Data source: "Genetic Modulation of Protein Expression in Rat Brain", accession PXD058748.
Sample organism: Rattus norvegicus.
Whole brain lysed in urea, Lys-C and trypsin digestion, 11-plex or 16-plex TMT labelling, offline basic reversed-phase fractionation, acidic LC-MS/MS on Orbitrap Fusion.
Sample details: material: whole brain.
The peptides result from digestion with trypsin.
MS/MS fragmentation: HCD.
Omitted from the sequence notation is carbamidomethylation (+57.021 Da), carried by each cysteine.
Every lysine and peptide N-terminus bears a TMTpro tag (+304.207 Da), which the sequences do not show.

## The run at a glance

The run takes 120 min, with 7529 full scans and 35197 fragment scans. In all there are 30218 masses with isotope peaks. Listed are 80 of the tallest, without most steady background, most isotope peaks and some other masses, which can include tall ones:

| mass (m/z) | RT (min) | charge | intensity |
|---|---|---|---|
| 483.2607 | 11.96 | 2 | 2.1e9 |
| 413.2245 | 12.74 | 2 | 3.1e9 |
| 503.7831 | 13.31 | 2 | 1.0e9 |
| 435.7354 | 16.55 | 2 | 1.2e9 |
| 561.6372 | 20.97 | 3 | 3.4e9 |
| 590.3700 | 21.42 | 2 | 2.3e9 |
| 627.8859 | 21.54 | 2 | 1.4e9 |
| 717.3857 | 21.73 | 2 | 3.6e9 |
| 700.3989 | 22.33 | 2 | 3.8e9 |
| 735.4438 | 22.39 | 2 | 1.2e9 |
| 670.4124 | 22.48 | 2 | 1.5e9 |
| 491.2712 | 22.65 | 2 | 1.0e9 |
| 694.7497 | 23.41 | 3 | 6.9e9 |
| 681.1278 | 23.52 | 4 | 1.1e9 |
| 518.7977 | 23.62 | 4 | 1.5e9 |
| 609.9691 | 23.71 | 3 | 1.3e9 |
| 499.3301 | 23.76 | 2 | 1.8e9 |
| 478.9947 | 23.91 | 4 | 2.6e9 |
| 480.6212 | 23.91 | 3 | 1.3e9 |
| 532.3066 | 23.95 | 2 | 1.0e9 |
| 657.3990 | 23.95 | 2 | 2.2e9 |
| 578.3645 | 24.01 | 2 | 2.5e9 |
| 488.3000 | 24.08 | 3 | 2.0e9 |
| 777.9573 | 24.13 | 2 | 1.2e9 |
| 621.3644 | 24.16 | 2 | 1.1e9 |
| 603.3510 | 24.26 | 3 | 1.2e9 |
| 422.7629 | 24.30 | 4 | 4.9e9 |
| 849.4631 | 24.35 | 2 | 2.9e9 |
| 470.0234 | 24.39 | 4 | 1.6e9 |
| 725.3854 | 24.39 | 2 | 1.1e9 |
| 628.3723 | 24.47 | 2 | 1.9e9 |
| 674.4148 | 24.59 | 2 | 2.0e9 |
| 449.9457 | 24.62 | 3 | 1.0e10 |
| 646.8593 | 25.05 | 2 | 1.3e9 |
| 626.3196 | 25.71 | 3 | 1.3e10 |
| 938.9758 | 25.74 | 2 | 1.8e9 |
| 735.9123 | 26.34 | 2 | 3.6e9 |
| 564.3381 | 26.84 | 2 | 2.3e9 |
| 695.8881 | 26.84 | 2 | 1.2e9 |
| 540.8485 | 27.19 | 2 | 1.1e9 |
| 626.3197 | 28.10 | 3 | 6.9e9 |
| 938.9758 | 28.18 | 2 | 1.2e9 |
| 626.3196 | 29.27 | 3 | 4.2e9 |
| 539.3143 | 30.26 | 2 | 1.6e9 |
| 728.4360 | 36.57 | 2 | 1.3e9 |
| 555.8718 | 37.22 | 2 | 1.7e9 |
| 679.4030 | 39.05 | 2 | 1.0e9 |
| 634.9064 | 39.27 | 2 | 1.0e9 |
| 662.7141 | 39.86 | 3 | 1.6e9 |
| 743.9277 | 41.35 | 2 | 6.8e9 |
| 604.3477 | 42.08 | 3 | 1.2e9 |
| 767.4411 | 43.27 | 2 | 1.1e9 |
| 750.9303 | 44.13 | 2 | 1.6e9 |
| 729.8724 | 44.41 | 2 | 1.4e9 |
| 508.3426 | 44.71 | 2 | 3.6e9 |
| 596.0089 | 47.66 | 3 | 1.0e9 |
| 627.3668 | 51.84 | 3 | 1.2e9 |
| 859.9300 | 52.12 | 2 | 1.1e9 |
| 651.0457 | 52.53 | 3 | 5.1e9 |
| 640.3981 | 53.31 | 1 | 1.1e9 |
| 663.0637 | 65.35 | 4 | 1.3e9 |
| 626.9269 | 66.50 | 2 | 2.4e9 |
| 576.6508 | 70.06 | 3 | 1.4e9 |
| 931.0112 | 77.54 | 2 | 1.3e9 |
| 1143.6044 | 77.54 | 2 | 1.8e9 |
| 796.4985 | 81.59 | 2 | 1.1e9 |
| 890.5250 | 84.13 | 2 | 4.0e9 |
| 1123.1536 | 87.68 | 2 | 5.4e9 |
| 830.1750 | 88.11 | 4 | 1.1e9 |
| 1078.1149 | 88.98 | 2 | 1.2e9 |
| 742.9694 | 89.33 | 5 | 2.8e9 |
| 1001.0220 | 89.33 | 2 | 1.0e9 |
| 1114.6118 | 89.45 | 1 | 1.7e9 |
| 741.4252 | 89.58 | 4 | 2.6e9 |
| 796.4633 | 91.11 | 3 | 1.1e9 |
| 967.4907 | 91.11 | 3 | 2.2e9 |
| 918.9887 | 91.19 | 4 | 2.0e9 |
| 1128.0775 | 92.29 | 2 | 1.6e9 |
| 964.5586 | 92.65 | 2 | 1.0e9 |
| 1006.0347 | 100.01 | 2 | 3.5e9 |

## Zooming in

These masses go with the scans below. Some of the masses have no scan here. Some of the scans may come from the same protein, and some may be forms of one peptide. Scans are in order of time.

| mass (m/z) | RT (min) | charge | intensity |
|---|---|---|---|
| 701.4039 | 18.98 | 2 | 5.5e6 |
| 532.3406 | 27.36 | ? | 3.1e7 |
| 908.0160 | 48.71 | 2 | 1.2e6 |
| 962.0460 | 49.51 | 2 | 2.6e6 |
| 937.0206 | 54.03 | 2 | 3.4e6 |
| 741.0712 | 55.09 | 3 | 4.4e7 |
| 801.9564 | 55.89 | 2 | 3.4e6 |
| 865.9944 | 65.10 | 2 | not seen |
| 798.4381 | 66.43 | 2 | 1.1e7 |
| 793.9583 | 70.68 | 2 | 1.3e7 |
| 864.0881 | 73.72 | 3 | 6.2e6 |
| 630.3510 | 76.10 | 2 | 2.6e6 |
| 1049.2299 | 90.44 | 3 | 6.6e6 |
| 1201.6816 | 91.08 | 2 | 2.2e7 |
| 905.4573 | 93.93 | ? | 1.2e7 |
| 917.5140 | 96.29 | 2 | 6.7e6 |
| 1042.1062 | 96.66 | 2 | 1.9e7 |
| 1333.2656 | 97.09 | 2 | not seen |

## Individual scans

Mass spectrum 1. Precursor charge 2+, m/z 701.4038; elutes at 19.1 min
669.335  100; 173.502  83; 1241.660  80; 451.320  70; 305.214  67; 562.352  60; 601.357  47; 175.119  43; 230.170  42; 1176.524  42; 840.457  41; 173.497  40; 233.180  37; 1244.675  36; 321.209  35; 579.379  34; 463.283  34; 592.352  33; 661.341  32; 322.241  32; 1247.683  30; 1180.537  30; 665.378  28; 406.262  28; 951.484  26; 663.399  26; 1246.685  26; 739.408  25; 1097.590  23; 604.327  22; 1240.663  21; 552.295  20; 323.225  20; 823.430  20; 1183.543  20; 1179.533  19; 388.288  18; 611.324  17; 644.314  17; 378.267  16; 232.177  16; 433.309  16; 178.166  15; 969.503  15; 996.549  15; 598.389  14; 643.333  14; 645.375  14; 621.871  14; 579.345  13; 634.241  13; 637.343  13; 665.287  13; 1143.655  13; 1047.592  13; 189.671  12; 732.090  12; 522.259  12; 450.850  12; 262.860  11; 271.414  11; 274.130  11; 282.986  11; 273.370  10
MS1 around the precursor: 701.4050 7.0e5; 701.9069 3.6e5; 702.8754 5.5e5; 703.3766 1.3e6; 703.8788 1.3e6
Fragment annotation:
- 305.214: tag ion
- 378.267: a1+
- 406.262: b1+
- 433.309: y1-H2O+
- 451.320: y1+
- 463.283: b2+
- 562.352: b3+
- 579.379: y2+
- 663.399: b4+
- 739.408: y3+
- 823.430: b5+
- 840.457: y4+
- 951.484: b6+
- 996.549: y6+
Peptide: TGVTCQK (firm)
From: Plasminogen (Plg, Q01177)

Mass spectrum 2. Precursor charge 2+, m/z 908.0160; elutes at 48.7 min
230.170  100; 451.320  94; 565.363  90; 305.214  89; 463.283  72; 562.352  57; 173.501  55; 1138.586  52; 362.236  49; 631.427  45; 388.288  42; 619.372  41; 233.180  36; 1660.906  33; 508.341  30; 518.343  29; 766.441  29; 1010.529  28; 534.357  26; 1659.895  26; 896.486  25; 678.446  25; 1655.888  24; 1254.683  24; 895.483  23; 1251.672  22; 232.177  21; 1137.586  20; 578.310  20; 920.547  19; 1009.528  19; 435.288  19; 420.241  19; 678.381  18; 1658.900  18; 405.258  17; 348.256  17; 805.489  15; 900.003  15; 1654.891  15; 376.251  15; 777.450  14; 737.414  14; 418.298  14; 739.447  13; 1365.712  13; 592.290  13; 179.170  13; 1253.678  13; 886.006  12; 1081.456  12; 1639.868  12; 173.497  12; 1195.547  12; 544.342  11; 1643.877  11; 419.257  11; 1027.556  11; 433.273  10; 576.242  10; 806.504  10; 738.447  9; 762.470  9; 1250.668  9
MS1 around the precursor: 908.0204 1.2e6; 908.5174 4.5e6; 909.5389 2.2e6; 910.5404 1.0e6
Fragment annotation:
- 305.214: tag ion
- 362.236: b1+
- 435.288: a2+
- 451.320: y1+
- 463.283: b2+
- 534.357: a3+
- 544.342: b3-H2O+
- 562.352: b3+
- 565.363: y2+
- 619.372: b4+
- 678.446: y3+
- 738.447: a5+
- 766.441: b5+
- 806.504: y4+
- 895.483: b6+
- 896.486: b6+ isotope
- 920.547: y5+
- 1009.528: b7+
- 1137.586: b8+
- 1250.668: b9+
- 1253.678: y8+
Peptide: GTVGFENQINK (firm)
From: Glutamate decarboxylase 1 (Gad1, P18088)

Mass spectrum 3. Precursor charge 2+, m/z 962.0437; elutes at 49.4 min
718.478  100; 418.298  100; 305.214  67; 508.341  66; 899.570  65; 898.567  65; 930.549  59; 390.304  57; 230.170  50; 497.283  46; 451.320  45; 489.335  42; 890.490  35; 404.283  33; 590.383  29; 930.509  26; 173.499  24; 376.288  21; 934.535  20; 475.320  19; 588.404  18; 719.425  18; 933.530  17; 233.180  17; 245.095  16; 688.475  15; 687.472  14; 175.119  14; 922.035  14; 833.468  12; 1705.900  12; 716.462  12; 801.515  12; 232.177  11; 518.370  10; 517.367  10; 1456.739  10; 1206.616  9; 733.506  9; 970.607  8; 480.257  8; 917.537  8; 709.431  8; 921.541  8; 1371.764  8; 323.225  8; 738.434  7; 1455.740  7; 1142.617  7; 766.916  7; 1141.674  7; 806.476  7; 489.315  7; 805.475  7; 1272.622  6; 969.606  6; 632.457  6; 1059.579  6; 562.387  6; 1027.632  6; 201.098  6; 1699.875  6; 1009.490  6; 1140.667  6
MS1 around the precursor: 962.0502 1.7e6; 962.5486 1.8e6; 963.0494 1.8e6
Fragment annotation:
- 305.214: tag ion
- 390.304: a1+
- 418.298: b1+
- 451.320: y1+
- 489.335: b2+
- 508.341: y2+
- 562.387: a3+
- 590.383: b3+
- 718.478: y4+
- 719.425: b4+
- 801.515: y5-CH4SO+
- 805.475: a5+
- 806.476: a5+ isotope
- 833.468: b5+
- 890.490: b6+
- 898.567: y6-CH4SO+
- 899.570: y6-CH4SO+ isotope
- 969.606: y7-CH4SO+
- 1140.667: y9-CH4SO+
- 1141.674: y9-CH4SO+ isotope
- 1455.740: b12-NH3+
- 1456.739: b12-NH3+ isotope
Peptide: IATENGAPM(+15.99)PLGK (firm)
From: Synaptic vesicle 2-related protein (Svop, Q9Z2I7)

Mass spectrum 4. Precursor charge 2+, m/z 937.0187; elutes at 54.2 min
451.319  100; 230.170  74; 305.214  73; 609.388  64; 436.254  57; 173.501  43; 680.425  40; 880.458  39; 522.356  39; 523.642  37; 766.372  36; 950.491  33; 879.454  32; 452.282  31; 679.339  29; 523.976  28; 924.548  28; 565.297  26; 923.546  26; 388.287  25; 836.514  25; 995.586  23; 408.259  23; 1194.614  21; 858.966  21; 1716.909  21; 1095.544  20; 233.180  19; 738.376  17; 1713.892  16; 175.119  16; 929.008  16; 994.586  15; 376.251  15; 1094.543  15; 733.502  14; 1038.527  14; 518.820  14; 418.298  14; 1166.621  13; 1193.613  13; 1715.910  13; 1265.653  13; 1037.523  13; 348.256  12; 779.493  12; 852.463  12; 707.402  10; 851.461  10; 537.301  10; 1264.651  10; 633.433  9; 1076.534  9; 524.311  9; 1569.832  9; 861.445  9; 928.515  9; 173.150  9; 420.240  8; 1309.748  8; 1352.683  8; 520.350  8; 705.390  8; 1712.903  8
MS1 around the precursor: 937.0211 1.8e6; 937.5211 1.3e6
Fragment annotation:
- 305.214: tag ion
- 408.259: a1+
- 436.254: b1+
- 451.319: y1+
- 522.356: y2+
- 537.301: a2+
- 565.297: b2+
- 609.388: y3+
- 679.339: b3+
- 680.425: y4+
- 738.376: a4+
- 766.372: b4+
- 779.493: y5+
- 836.514: y6+
- 851.461: a5+
- 861.445: b5-H2O+
- 879.454: b5+
- 923.546: y7+
- 924.548: y7+ isotope
- 950.491: b6+
- 994.586: y8+
- 1037.523: b7+
- 1038.527: b7+ isotope
- 1076.534: b8-H2O+
- 1094.543: b8+
- 1095.544: b8+ isotope
- 1193.613: b9+
- 1264.651: b10+
- 1265.653: b10+ isotope
Peptide: MENSLASGVASAK (firm)
From: Spliceosome associated factor 3, U4/U6 recycling protein (Sart3, D3ZAS8)

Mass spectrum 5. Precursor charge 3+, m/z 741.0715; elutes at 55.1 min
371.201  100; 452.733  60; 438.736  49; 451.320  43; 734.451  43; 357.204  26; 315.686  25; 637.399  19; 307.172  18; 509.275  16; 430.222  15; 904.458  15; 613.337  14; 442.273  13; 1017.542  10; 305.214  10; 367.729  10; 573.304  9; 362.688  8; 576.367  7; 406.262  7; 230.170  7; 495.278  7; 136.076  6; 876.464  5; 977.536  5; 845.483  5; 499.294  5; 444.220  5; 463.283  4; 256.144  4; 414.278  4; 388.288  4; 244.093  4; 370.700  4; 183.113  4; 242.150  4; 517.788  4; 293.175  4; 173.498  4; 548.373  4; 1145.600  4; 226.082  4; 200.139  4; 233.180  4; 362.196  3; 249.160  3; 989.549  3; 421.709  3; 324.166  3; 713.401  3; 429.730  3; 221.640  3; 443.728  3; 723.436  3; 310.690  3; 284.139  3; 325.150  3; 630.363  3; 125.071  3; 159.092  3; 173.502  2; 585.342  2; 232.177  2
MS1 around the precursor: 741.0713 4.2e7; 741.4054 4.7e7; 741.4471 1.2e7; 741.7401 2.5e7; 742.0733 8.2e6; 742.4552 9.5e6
Fragment annotation:
- 136.076: immonium Y
- 159.092: immonium W
- 221.640: b1++
- 226.082: int(NE-H2O)
- 242.150: int(IQ)
- 244.093: int(NE)
- 256.144: int(PW-CO)
- 284.139: int(PW)
- 305.214: tag ion
- 307.172: b3++
- 310.690: y2-NH3++
- 362.196: b4-H2O++
- 362.688: b4-NH3++
- 367.729: y3++
- 371.201: b4++
- 414.278: a1+
- 442.273: b1+
- 443.728: b5-H2O++
- 444.220: b5-NH3++
- 451.320: y1+
- 452.733: b5++
- 499.294: b2+
- 509.275: b6++
- 573.304: b7++
- 585.342: a3+
- 613.337: b3+
- 637.399: y2+
- 734.451: y3+
- 845.483: y4-H2O+
- 876.464: a5+
- 904.458: b5+
- 977.536: y5+
- 989.549: a6+
- 1017.542: b6+
- 1145.600: b7+
Peptide: HGNQYIQVNEPWK (firm)
From: Methionine--tRNA ligase, cytoplasmic (Mars1, D3Z941)

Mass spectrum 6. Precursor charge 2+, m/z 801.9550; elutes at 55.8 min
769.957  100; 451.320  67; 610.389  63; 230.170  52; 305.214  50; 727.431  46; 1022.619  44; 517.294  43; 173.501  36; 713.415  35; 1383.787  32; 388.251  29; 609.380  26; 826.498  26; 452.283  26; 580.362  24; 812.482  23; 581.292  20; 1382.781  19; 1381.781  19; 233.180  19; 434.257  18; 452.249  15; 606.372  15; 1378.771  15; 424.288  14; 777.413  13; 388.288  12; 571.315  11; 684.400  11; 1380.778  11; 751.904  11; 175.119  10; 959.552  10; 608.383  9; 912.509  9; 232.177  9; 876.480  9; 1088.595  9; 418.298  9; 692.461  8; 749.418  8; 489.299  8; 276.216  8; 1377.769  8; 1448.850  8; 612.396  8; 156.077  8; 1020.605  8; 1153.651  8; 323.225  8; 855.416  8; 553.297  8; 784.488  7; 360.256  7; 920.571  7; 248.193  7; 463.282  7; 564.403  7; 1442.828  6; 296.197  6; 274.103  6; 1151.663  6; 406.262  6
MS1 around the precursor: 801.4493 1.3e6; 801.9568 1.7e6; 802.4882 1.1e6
Fragment annotation:
- 296.197: int(PVV)
- 305.214: tag ion
- 451.320: y1+
- 452.249: b1+
- 463.282: y5++
- 517.294: b2-CH4SO+
- 553.297: a2+
- 580.362: y2+
- 581.292: b2+
- 713.415: b4-CH4SO+
- 727.431: y3+
- 749.418: a4+
- 769.957: prec-CH4SO++
- 777.413: b4+
- 812.482: b5-CH4SO+
- 826.498: y4+
- 876.480: b5+
- 959.552: b6-CH4SO+
- 1022.619: y6+
- 1088.595: b7-CH4SO+
- 1151.663: y7+
Peptide: M(+15.99)EPVVFEK (firm)
From: Small ArfGAP2 (Smap2, A0A8J8XM71)

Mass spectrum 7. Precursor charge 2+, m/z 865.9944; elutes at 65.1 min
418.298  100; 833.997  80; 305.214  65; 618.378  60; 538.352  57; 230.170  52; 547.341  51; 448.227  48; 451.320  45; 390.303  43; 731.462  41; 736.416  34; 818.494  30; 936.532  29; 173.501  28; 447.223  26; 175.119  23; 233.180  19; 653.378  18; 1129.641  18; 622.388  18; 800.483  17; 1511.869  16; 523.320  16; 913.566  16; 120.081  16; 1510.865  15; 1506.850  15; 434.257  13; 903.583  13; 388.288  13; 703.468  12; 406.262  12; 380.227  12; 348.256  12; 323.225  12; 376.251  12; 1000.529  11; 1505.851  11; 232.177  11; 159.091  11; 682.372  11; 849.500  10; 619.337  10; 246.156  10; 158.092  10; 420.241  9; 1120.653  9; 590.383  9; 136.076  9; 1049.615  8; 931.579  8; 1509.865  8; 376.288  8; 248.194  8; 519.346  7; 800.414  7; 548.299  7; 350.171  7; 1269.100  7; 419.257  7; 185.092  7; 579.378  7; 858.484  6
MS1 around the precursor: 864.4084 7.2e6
Fragment annotation:
- 305.214: tag ion
- 390.303: a1+
- 418.298: b1+
- 451.320: y1+
- 519.346: a2+
- 538.352: y2+
- 547.341: b2+
- 590.383: a3+
- 618.378: b3+
- 653.378: y3+
- 703.468: a4+
- 731.462: b4+
- 736.416: y4-CH4SO+
- 800.414: y4+
- 800.483: b5-H2O+
- 818.494: b5+
- 833.997: prec-CH4SO++
- 849.500: y5-CH4SO+
- 903.583: a6+
- 913.566: b6-H2O+
- 931.579: b6+
- 936.532: y6-CH4SO+
- 1000.529: y6+
- 1049.615: y7-CH4SO+
- 1120.653: y8-CH4SO+
- 1129.641: b8-CH4SO+
Peptide: LEAISIM(+15.99)DSK (firm)
From: Valine--tRNA ligase (Vars1, Q04462)

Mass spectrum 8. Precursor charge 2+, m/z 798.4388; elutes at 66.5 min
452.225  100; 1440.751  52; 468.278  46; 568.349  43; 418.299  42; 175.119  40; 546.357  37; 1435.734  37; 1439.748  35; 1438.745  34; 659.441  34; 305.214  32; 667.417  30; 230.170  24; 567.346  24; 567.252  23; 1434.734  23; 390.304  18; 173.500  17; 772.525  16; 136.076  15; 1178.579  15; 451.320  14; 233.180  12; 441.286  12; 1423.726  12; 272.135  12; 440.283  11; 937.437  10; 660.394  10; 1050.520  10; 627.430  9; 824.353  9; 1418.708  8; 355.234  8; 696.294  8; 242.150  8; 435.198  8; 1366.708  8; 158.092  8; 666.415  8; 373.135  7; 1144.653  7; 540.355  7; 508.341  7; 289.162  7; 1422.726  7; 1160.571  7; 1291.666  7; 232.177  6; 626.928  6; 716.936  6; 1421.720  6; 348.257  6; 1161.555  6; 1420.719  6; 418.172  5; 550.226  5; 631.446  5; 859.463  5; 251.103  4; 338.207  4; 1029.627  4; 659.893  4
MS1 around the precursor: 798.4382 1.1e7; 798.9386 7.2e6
Fragment annotation:
- 136.076: immonium Y
- 158.092: y1-NH3+
- 175.119: y1+
- 242.150: int(QL)
- 272.135: y2-NH3+
- 289.162: y2+
- 305.214: tag ion
- 355.234: int(QLL)
- 373.135: int(QED)
- 390.304: a1+
- 418.299: b1+
- 435.198: y3-NH3+
- 452.225: y3+
- 546.357: b2+
- 550.226: y4-NH3+
- 567.252: y4+
- 631.446: a3+
- 659.441: b3+
- 696.294: y5+
- 772.525: b4+
- 824.353: y6+
- 937.437: y7+
- 1029.627: b6+
- 1050.520: y8+
- 1144.653: b7+
- 1160.571: y9-H2O+
- 1161.555: y9-NH3+
- 1178.579: y9+
Peptide: LQLLQEDYNR (firm)
From: Rho guanine nucleotide exchange factor 12 (Arhgef12, Q5BMA6)

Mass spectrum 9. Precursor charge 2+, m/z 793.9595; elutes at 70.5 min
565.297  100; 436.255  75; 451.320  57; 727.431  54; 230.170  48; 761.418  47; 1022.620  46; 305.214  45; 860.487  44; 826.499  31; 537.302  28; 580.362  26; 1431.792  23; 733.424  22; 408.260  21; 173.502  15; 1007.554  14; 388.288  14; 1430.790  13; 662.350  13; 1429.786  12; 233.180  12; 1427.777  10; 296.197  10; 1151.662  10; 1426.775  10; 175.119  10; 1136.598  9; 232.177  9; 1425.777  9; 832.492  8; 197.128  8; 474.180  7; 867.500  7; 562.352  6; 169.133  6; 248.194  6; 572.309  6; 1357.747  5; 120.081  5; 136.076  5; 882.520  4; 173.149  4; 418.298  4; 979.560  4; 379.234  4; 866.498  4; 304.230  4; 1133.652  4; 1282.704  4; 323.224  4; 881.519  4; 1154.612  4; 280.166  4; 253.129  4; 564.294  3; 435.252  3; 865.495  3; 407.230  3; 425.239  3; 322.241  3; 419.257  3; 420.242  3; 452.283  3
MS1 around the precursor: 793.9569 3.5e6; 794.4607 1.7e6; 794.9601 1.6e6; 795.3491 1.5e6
Compared with scan 6, this peptide measures about 15.99 Da lighter. Recurring here: scan 6's y1+, y2+, y3+, y4+, y6+ and y7+. Shifted by that mass: scan 6's b1+ to 436.255, b2+ to 565.297, b4+ to 761.418, b5+ to 860.487.
Fragment annotation:
- 120.081: immonium F
- 169.133: int(PV-CO)
- 197.128: int(PV)
- 296.197: int(PVV)
- 305.214: tag ion
- 408.260: a1+
- 425.239: int(EPVV)
- 436.255: b1+
- 451.320: y1+
- 537.302: a2+
- 562.352: y2-H2O+
- 565.297: b2+
- 572.309: int(PVVFE)
- 580.362: y2+
- 662.350: b3+
- 727.431: y3+
- 733.424: a4+
- 761.418: b4+
- 826.499: y4+
- 832.492: a5+
- 860.487: b5+
- 979.560: a6+
- 1007.554: b6+
- 1022.620: y6+
- 1133.652: y7-H2O+
- 1136.598: b7+
- 1151.662: y7+
Peptide: MEPVVFEK (firm)
From: Small ArfGAP2 (Smap2, A0A8J8XM71)

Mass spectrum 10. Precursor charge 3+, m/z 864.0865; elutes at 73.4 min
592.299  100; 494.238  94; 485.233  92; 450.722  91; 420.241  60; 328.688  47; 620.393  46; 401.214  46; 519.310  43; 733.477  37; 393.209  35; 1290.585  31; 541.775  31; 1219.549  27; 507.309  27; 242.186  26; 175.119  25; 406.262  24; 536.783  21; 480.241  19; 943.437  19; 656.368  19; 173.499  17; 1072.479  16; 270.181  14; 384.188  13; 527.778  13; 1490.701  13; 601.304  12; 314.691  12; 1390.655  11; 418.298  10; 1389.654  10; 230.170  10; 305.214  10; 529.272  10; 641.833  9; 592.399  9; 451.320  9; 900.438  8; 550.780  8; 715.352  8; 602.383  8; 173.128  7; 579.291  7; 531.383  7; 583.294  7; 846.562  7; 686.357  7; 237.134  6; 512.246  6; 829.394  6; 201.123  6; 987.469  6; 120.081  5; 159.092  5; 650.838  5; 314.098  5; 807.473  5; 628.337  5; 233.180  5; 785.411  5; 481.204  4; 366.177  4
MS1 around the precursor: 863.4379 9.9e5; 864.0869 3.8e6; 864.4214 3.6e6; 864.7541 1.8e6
Fragment annotation:
- 120.081: immonium F
- 159.092: immonium W
- 173.128: int(SI-CO)
- 175.119: y1+
- 201.123: int(SI)
- 237.134: int(VH)
- 305.214: tag ion
- 328.688: b3++
- 366.177: int(VHE)
- 384.188: y3-NH3+
- 393.209: b4++
- 401.214: y3+
- 420.241: b1+
- 450.722: b5++
- 481.204: int(VHED)
- 485.233: b6-H2O++
- 494.238: b6++
- 512.246: y4-NH3+
- 519.310: b2+
- 529.272: y4+
- 541.775: b7-H2O++
- 550.780: b7++
- 592.299: b8-H2O++
- 601.304: b8++
- 641.833: b9-H2O++
- 650.838: b9++
- 656.368: b3+
- 686.357: b10++
- 715.352: y5+
- 785.411: b4+
- 829.394: y6+
- 900.438: b5+
- 943.437: y7+
- 987.469: b6+
- 1072.479: y8+
- 1219.549: y9+
- 1290.585: y10+
- 1389.654: y11+
- 1390.655: y11+ isotope
- 1490.701: y12+
Peptide: DVHEDSITVAFENNWQPER (firm)
From: Fragile X messenger ribonucleoprotein 1 (Fmr1, Q80WE1)

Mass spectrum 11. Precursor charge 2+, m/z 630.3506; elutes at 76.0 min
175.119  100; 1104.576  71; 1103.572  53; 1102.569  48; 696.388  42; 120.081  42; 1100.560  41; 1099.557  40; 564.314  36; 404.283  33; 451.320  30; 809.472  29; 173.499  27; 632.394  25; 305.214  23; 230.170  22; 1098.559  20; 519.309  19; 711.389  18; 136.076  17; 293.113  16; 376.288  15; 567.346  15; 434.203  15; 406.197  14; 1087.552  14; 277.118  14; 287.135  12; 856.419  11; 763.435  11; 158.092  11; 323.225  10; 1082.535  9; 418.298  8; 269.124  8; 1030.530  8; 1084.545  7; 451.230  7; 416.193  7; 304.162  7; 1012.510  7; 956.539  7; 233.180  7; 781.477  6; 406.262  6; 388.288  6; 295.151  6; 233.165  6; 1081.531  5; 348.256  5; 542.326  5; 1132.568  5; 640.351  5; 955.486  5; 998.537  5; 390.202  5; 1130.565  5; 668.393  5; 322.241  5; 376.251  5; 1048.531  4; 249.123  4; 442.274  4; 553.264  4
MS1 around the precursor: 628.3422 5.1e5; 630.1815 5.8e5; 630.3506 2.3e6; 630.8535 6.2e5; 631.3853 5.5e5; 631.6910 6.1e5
Fragment annotation:
- 120.081: immonium F
- 136.076: immonium Y
- 158.092: y1-NH3+
- 175.119: y1+
- 287.135: y2-NH3+
- 304.162: y2+
- 305.214: tag ion
- 376.288: a1+
- 390.202: int(ELF)
- 404.283: b1+
- 406.197: int(YEL)
- 434.203: y3-NH3+
- 451.230: y3+
- 553.264: int(YELF)
- 564.314: y4+
- 567.346: b2+
- 668.393: a3+
- 696.388: b3+
- 781.477: a4+
- 809.472: b4+
- 856.419: y6+
- 956.539: b5+
Peptide: VYELFER (firm)
From: Spliceosome associated factor 3, U4/U6 recycling protein (Sart3, D3ZAS8)

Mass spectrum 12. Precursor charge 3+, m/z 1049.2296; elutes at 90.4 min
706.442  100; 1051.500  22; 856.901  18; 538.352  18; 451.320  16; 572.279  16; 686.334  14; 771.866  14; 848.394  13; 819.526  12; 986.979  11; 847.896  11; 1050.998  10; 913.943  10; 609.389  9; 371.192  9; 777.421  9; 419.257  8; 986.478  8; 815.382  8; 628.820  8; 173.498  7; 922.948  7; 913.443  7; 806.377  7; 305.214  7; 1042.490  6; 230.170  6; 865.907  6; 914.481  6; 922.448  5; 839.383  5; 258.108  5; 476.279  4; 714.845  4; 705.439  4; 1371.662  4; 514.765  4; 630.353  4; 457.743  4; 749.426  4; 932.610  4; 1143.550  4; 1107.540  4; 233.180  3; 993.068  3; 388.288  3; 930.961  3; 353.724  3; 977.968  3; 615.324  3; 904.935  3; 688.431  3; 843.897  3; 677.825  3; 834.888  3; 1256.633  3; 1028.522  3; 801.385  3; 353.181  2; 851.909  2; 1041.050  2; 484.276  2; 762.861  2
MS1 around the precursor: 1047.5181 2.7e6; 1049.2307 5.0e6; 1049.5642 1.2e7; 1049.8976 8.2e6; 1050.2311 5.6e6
Fragment annotation:
- 258.108: int(QE)
- 305.214: tag ion
- 353.181: int(IQE-H2O)
- 353.724: y4++
- 371.192: int(IQE)
- 419.257: b1+
- 451.320: y1+
- 457.743: b6++
- 476.279: b2+
- 484.276: int(IQEL)
- 514.765: b7++
- 538.352: y2+
- 572.279: b8++
- 609.389: y3+
- 628.820: b9++
- 630.353: b4+
- 677.825: b10-NH3++
- 686.334: b10++
- 688.431: y4-H2O+
- 706.442: y4+
- 714.845: b11++
- 749.426: a5+
- 762.861: b12-H2O++
- 771.866: b12++
- 777.421: b5+
- 806.377: b13-H2O++
- 815.382: b13++
- 819.526: y5+
- 856.901: b14-H2O++
- 865.907: b14++
- 913.443: b15-H2O++
- 913.943: b15-NH3++
- 914.481: b6+
- 922.448: b15++
- 922.948: b15++ isotope
- 932.610: y6+
- 977.968: b16-NH3++
- 986.478: b16++
- 986.979: b16++ isotope
- 993.068: y16-H2O++
- 1028.522: b7+
- 1042.490: b17-NH3++
- 1050.998: b17++
- 1051.500: b17++ isotope
- 1107.540: b18++
- 1143.550: b8+
- 1256.633: b9+
- 1371.662: b10+
Peptide: NGPGFHNDIDGNSTIQELLIPASK (firm)
From: Far upstream element binding protein 3 (Fubp3, G3V829)

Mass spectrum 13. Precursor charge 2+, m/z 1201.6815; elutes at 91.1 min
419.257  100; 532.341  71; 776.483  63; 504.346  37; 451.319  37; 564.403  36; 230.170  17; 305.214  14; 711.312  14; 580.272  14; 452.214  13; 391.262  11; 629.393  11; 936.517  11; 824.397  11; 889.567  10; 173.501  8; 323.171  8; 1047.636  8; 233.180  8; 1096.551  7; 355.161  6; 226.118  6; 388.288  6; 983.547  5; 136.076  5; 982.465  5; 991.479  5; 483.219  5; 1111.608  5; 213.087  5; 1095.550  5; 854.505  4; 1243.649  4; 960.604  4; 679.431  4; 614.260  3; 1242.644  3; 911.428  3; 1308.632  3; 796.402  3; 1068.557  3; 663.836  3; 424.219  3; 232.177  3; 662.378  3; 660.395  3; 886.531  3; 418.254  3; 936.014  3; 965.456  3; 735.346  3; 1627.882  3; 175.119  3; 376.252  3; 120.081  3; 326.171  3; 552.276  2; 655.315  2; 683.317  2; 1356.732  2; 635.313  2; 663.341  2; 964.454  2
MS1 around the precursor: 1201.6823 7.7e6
Fragment annotation:
- 213.087: int(PD)
- 226.118: int(PQ)
- 305.214: tag ion
- 323.171: int(PPQ)
- 326.171: int(LPD)
- 355.161: int(PQE)
- 391.262: a1+
- 419.257: b1+
- 451.319: y1+
- 452.214: int(PPQE)
- 483.219: int(PQEQ)
- 504.346: a2+
- 532.341: b2+
- 564.403: y2+
- 580.272: int(PPQEQ)
- 614.260: int(PQEQM)
- 629.393: b3+
- 679.431: y3+
- 711.312: int(PPQEQM)
- 776.483: y4+
- 854.505: b5+
- 889.567: y5+
- 936.014: y14++
- 960.604: y6+
- 983.547: b6+
- 1047.636: y7+
- 1111.608: b7+
- 1242.644: b8+
- 1243.649: b8+ isotope
Peptide: NLPPQEQMISALPDIK (firm)
From: Protein phosphatase 1G (Ppm1g, F1LNI5)

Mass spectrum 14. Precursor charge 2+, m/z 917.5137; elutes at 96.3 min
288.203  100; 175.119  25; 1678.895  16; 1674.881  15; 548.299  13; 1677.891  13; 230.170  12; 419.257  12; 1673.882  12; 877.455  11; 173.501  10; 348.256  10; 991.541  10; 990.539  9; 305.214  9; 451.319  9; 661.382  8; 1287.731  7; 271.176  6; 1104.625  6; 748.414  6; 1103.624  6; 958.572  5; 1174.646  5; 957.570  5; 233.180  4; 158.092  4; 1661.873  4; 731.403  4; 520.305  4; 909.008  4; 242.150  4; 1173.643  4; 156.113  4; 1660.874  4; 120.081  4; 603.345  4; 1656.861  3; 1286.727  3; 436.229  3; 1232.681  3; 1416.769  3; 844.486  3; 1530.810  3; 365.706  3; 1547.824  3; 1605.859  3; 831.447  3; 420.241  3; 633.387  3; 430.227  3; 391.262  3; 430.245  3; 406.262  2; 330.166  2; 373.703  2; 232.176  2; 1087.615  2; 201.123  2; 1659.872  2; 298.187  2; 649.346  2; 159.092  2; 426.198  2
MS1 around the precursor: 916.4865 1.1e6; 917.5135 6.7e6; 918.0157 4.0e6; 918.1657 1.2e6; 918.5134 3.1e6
Fragment annotation:
- 158.092: y1-NH3+
- 175.119: y1+
- 201.123: int(LS)
- 242.150: int(LQ)
- 271.176: y2-NH3+
- 288.203: y2+
- 305.214: tag ion
- 330.166: int(ELS)
- 391.262: a1+
- 419.257: b1+
- 520.305: a2+
- 548.299: b2+
- 603.345: y5+
- 633.387: a3+
- 661.382: b3+
- 731.403: y6+
- 748.414: b4+
- 844.486: y7+
- 877.455: b5+
- 909.008: prec-NH3++
- 957.570: y8+
- 958.572: y8+ isotope
- 990.539: b6+
- 991.541: b6+ isotope
- 1103.624: b7+
- 1104.625: b7+ isotope
- 1173.643: y10+
- 1174.646: y10+ isotope
- 1286.727: y11+
Peptide: NELSELLQLSDIR (firm)
From: T-cell activation inhibitor, mitochondrial (Tcaim, P0DKR2)

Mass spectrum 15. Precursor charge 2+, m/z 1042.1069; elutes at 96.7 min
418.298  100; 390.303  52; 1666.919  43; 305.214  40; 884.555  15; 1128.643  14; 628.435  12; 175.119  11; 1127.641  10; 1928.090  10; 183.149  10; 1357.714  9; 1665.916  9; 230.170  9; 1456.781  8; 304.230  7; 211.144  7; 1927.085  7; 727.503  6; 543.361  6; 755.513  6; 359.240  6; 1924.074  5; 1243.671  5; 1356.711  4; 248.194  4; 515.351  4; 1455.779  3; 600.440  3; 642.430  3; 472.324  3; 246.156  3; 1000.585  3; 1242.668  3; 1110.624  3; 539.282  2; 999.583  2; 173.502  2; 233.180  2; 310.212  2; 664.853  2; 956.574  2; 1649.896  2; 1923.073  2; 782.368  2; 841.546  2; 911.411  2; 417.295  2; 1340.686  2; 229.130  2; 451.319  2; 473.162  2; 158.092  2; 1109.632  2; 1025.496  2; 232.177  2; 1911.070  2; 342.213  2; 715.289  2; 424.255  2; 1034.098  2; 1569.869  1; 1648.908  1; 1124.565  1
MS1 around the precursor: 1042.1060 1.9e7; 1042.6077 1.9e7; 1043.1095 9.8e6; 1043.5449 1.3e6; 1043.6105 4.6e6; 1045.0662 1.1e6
Fragment annotation:
- 158.092: y1-NH3+
- 175.119: y1+
- 183.149: int(PI-CO)
- 211.144: int(PI)
- 229.130: y2-NH3+
- 246.156: y2+
- 305.214: tag ion
- 310.212: int(PIV)
- 342.213: y3-NH3+
- 359.240: y3+
- 390.303: a1+
- 418.298: b1+
- 424.255: int(PIVN)
- 472.324: y4+
- 473.162: int(NDQD)
- 515.351: b2+
- 539.282: int(PIVND)
- 543.361: y5+
- 600.440: a3+
- 628.435: b3+
- 642.430: y6+
- 727.503: b4+
- 755.513: y7+
- 841.546: b5+
- 884.555: y8+
- 956.574: b6+
- 999.583: y9+
- 1000.585: y9+ isotope
- 1109.632: y10-H2O+
- 1110.624: y10-NH3+
- 1127.641: y10+
- 1128.643: y10+ isotope
- 1242.668: y11+
- 1356.711: y12+
- 1455.779: y13+
- 1665.916: y15+
Peptide: LPIVNDQDELVAIIAR (firm)
From: Inosine-5'-monophosphate dehydrogenase 1 (Impdh1, D3ZLZ7)

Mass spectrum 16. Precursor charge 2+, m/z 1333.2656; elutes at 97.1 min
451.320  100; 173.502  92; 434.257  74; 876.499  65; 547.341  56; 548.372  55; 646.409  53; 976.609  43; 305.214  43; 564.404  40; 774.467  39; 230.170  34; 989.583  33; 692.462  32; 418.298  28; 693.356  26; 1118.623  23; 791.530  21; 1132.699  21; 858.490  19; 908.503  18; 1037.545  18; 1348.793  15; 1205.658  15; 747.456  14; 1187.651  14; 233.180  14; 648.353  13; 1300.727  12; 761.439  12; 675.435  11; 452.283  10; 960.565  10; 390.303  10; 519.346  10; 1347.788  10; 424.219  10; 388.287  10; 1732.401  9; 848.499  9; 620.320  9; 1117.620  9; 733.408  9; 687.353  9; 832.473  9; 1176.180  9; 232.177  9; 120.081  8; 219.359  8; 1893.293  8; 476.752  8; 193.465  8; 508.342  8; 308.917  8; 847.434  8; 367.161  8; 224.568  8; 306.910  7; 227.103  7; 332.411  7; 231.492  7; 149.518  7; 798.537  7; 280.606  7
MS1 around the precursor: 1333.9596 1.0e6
Fragment annotation:
- 305.214: tag ion
- 434.257: b1+
- 451.320: y1+
- 519.346: a2+
- 547.341: b2+
- 564.404: y2+
- 646.409: b3+
- 675.435: y3-NH3+
- 692.462: y3+
- 747.456: b4+
- 791.530: y4+
- 848.499: a5+
- 858.490: b5-H2O+
- 876.499: b5+
- 976.609: y6+
- 989.583: b6+
- 1118.623: b7+
- 1132.699: y8+
- 1187.651: b8-H2O+
- 1205.658: b8+
- 1300.727: b9-H2O+
- 1347.788: y10+
- 1348.793: y10+ isotope
Peptide: EIVTEIESISQGVGQVQLK (firm)
From: protein-serine/threonine phosphatase (Ssh2, A0ABK0L091)

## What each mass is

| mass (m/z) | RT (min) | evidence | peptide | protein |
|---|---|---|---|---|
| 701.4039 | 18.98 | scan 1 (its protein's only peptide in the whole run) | TGVTCQK | Plg (rests on one peptide) |
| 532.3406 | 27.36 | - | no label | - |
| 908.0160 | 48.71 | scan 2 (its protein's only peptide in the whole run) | GTVGFENQINK | Gad1 (rests on one peptide) |
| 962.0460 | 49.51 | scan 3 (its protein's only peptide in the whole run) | IATENGAPM(+15.99)PLGK | Svop (rests on one peptide) |
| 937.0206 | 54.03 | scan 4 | MENSLASGVASAK | Sart3 |
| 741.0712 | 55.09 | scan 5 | HGNQYIQVNEPWK | Mars1 |
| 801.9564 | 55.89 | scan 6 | M(+15.99)EPVVFEK | Smap2 |
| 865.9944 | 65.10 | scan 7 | LEAISIM(+15.99)DSK | Vars1 |
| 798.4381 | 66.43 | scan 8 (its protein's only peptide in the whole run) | LQLLQEDYNR | Arhgef12 (rests on one peptide) |
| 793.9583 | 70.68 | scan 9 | MEPVVFEK | Smap2 |
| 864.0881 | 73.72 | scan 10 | DVHEDSITVAFENNWQPER | Fmr1 |
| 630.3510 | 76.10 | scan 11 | VYELFER | Sart3 |
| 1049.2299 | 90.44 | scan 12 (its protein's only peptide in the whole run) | NGPGFHNDIDGNSTIQELLIPASK | Fubp3 (rests on one peptide) |
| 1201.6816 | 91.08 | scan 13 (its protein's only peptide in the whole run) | NLPPQEQMISALPDIK | Ppm1g (rests on one peptide) |
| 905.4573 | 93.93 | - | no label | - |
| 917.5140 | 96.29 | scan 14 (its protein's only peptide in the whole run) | NELSELLQLSDIR | Tcaim (rests on one peptide) |
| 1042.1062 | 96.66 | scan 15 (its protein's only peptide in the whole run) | LPIVNDQDELVAIIAR | Impdh1 (rests on one peptide) |
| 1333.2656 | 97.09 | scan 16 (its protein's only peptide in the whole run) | EIVTEIESISQGVGQVQLK | Ssh2 (rests on one peptide) |

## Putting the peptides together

- Scans 4 and 11: 2 peptides of Spliceosome associated factor 3, U4/U6 recycling protein (Sart3, D3ZAS8). These scans cover residues 168-174 and 664-676 of its 978 residues.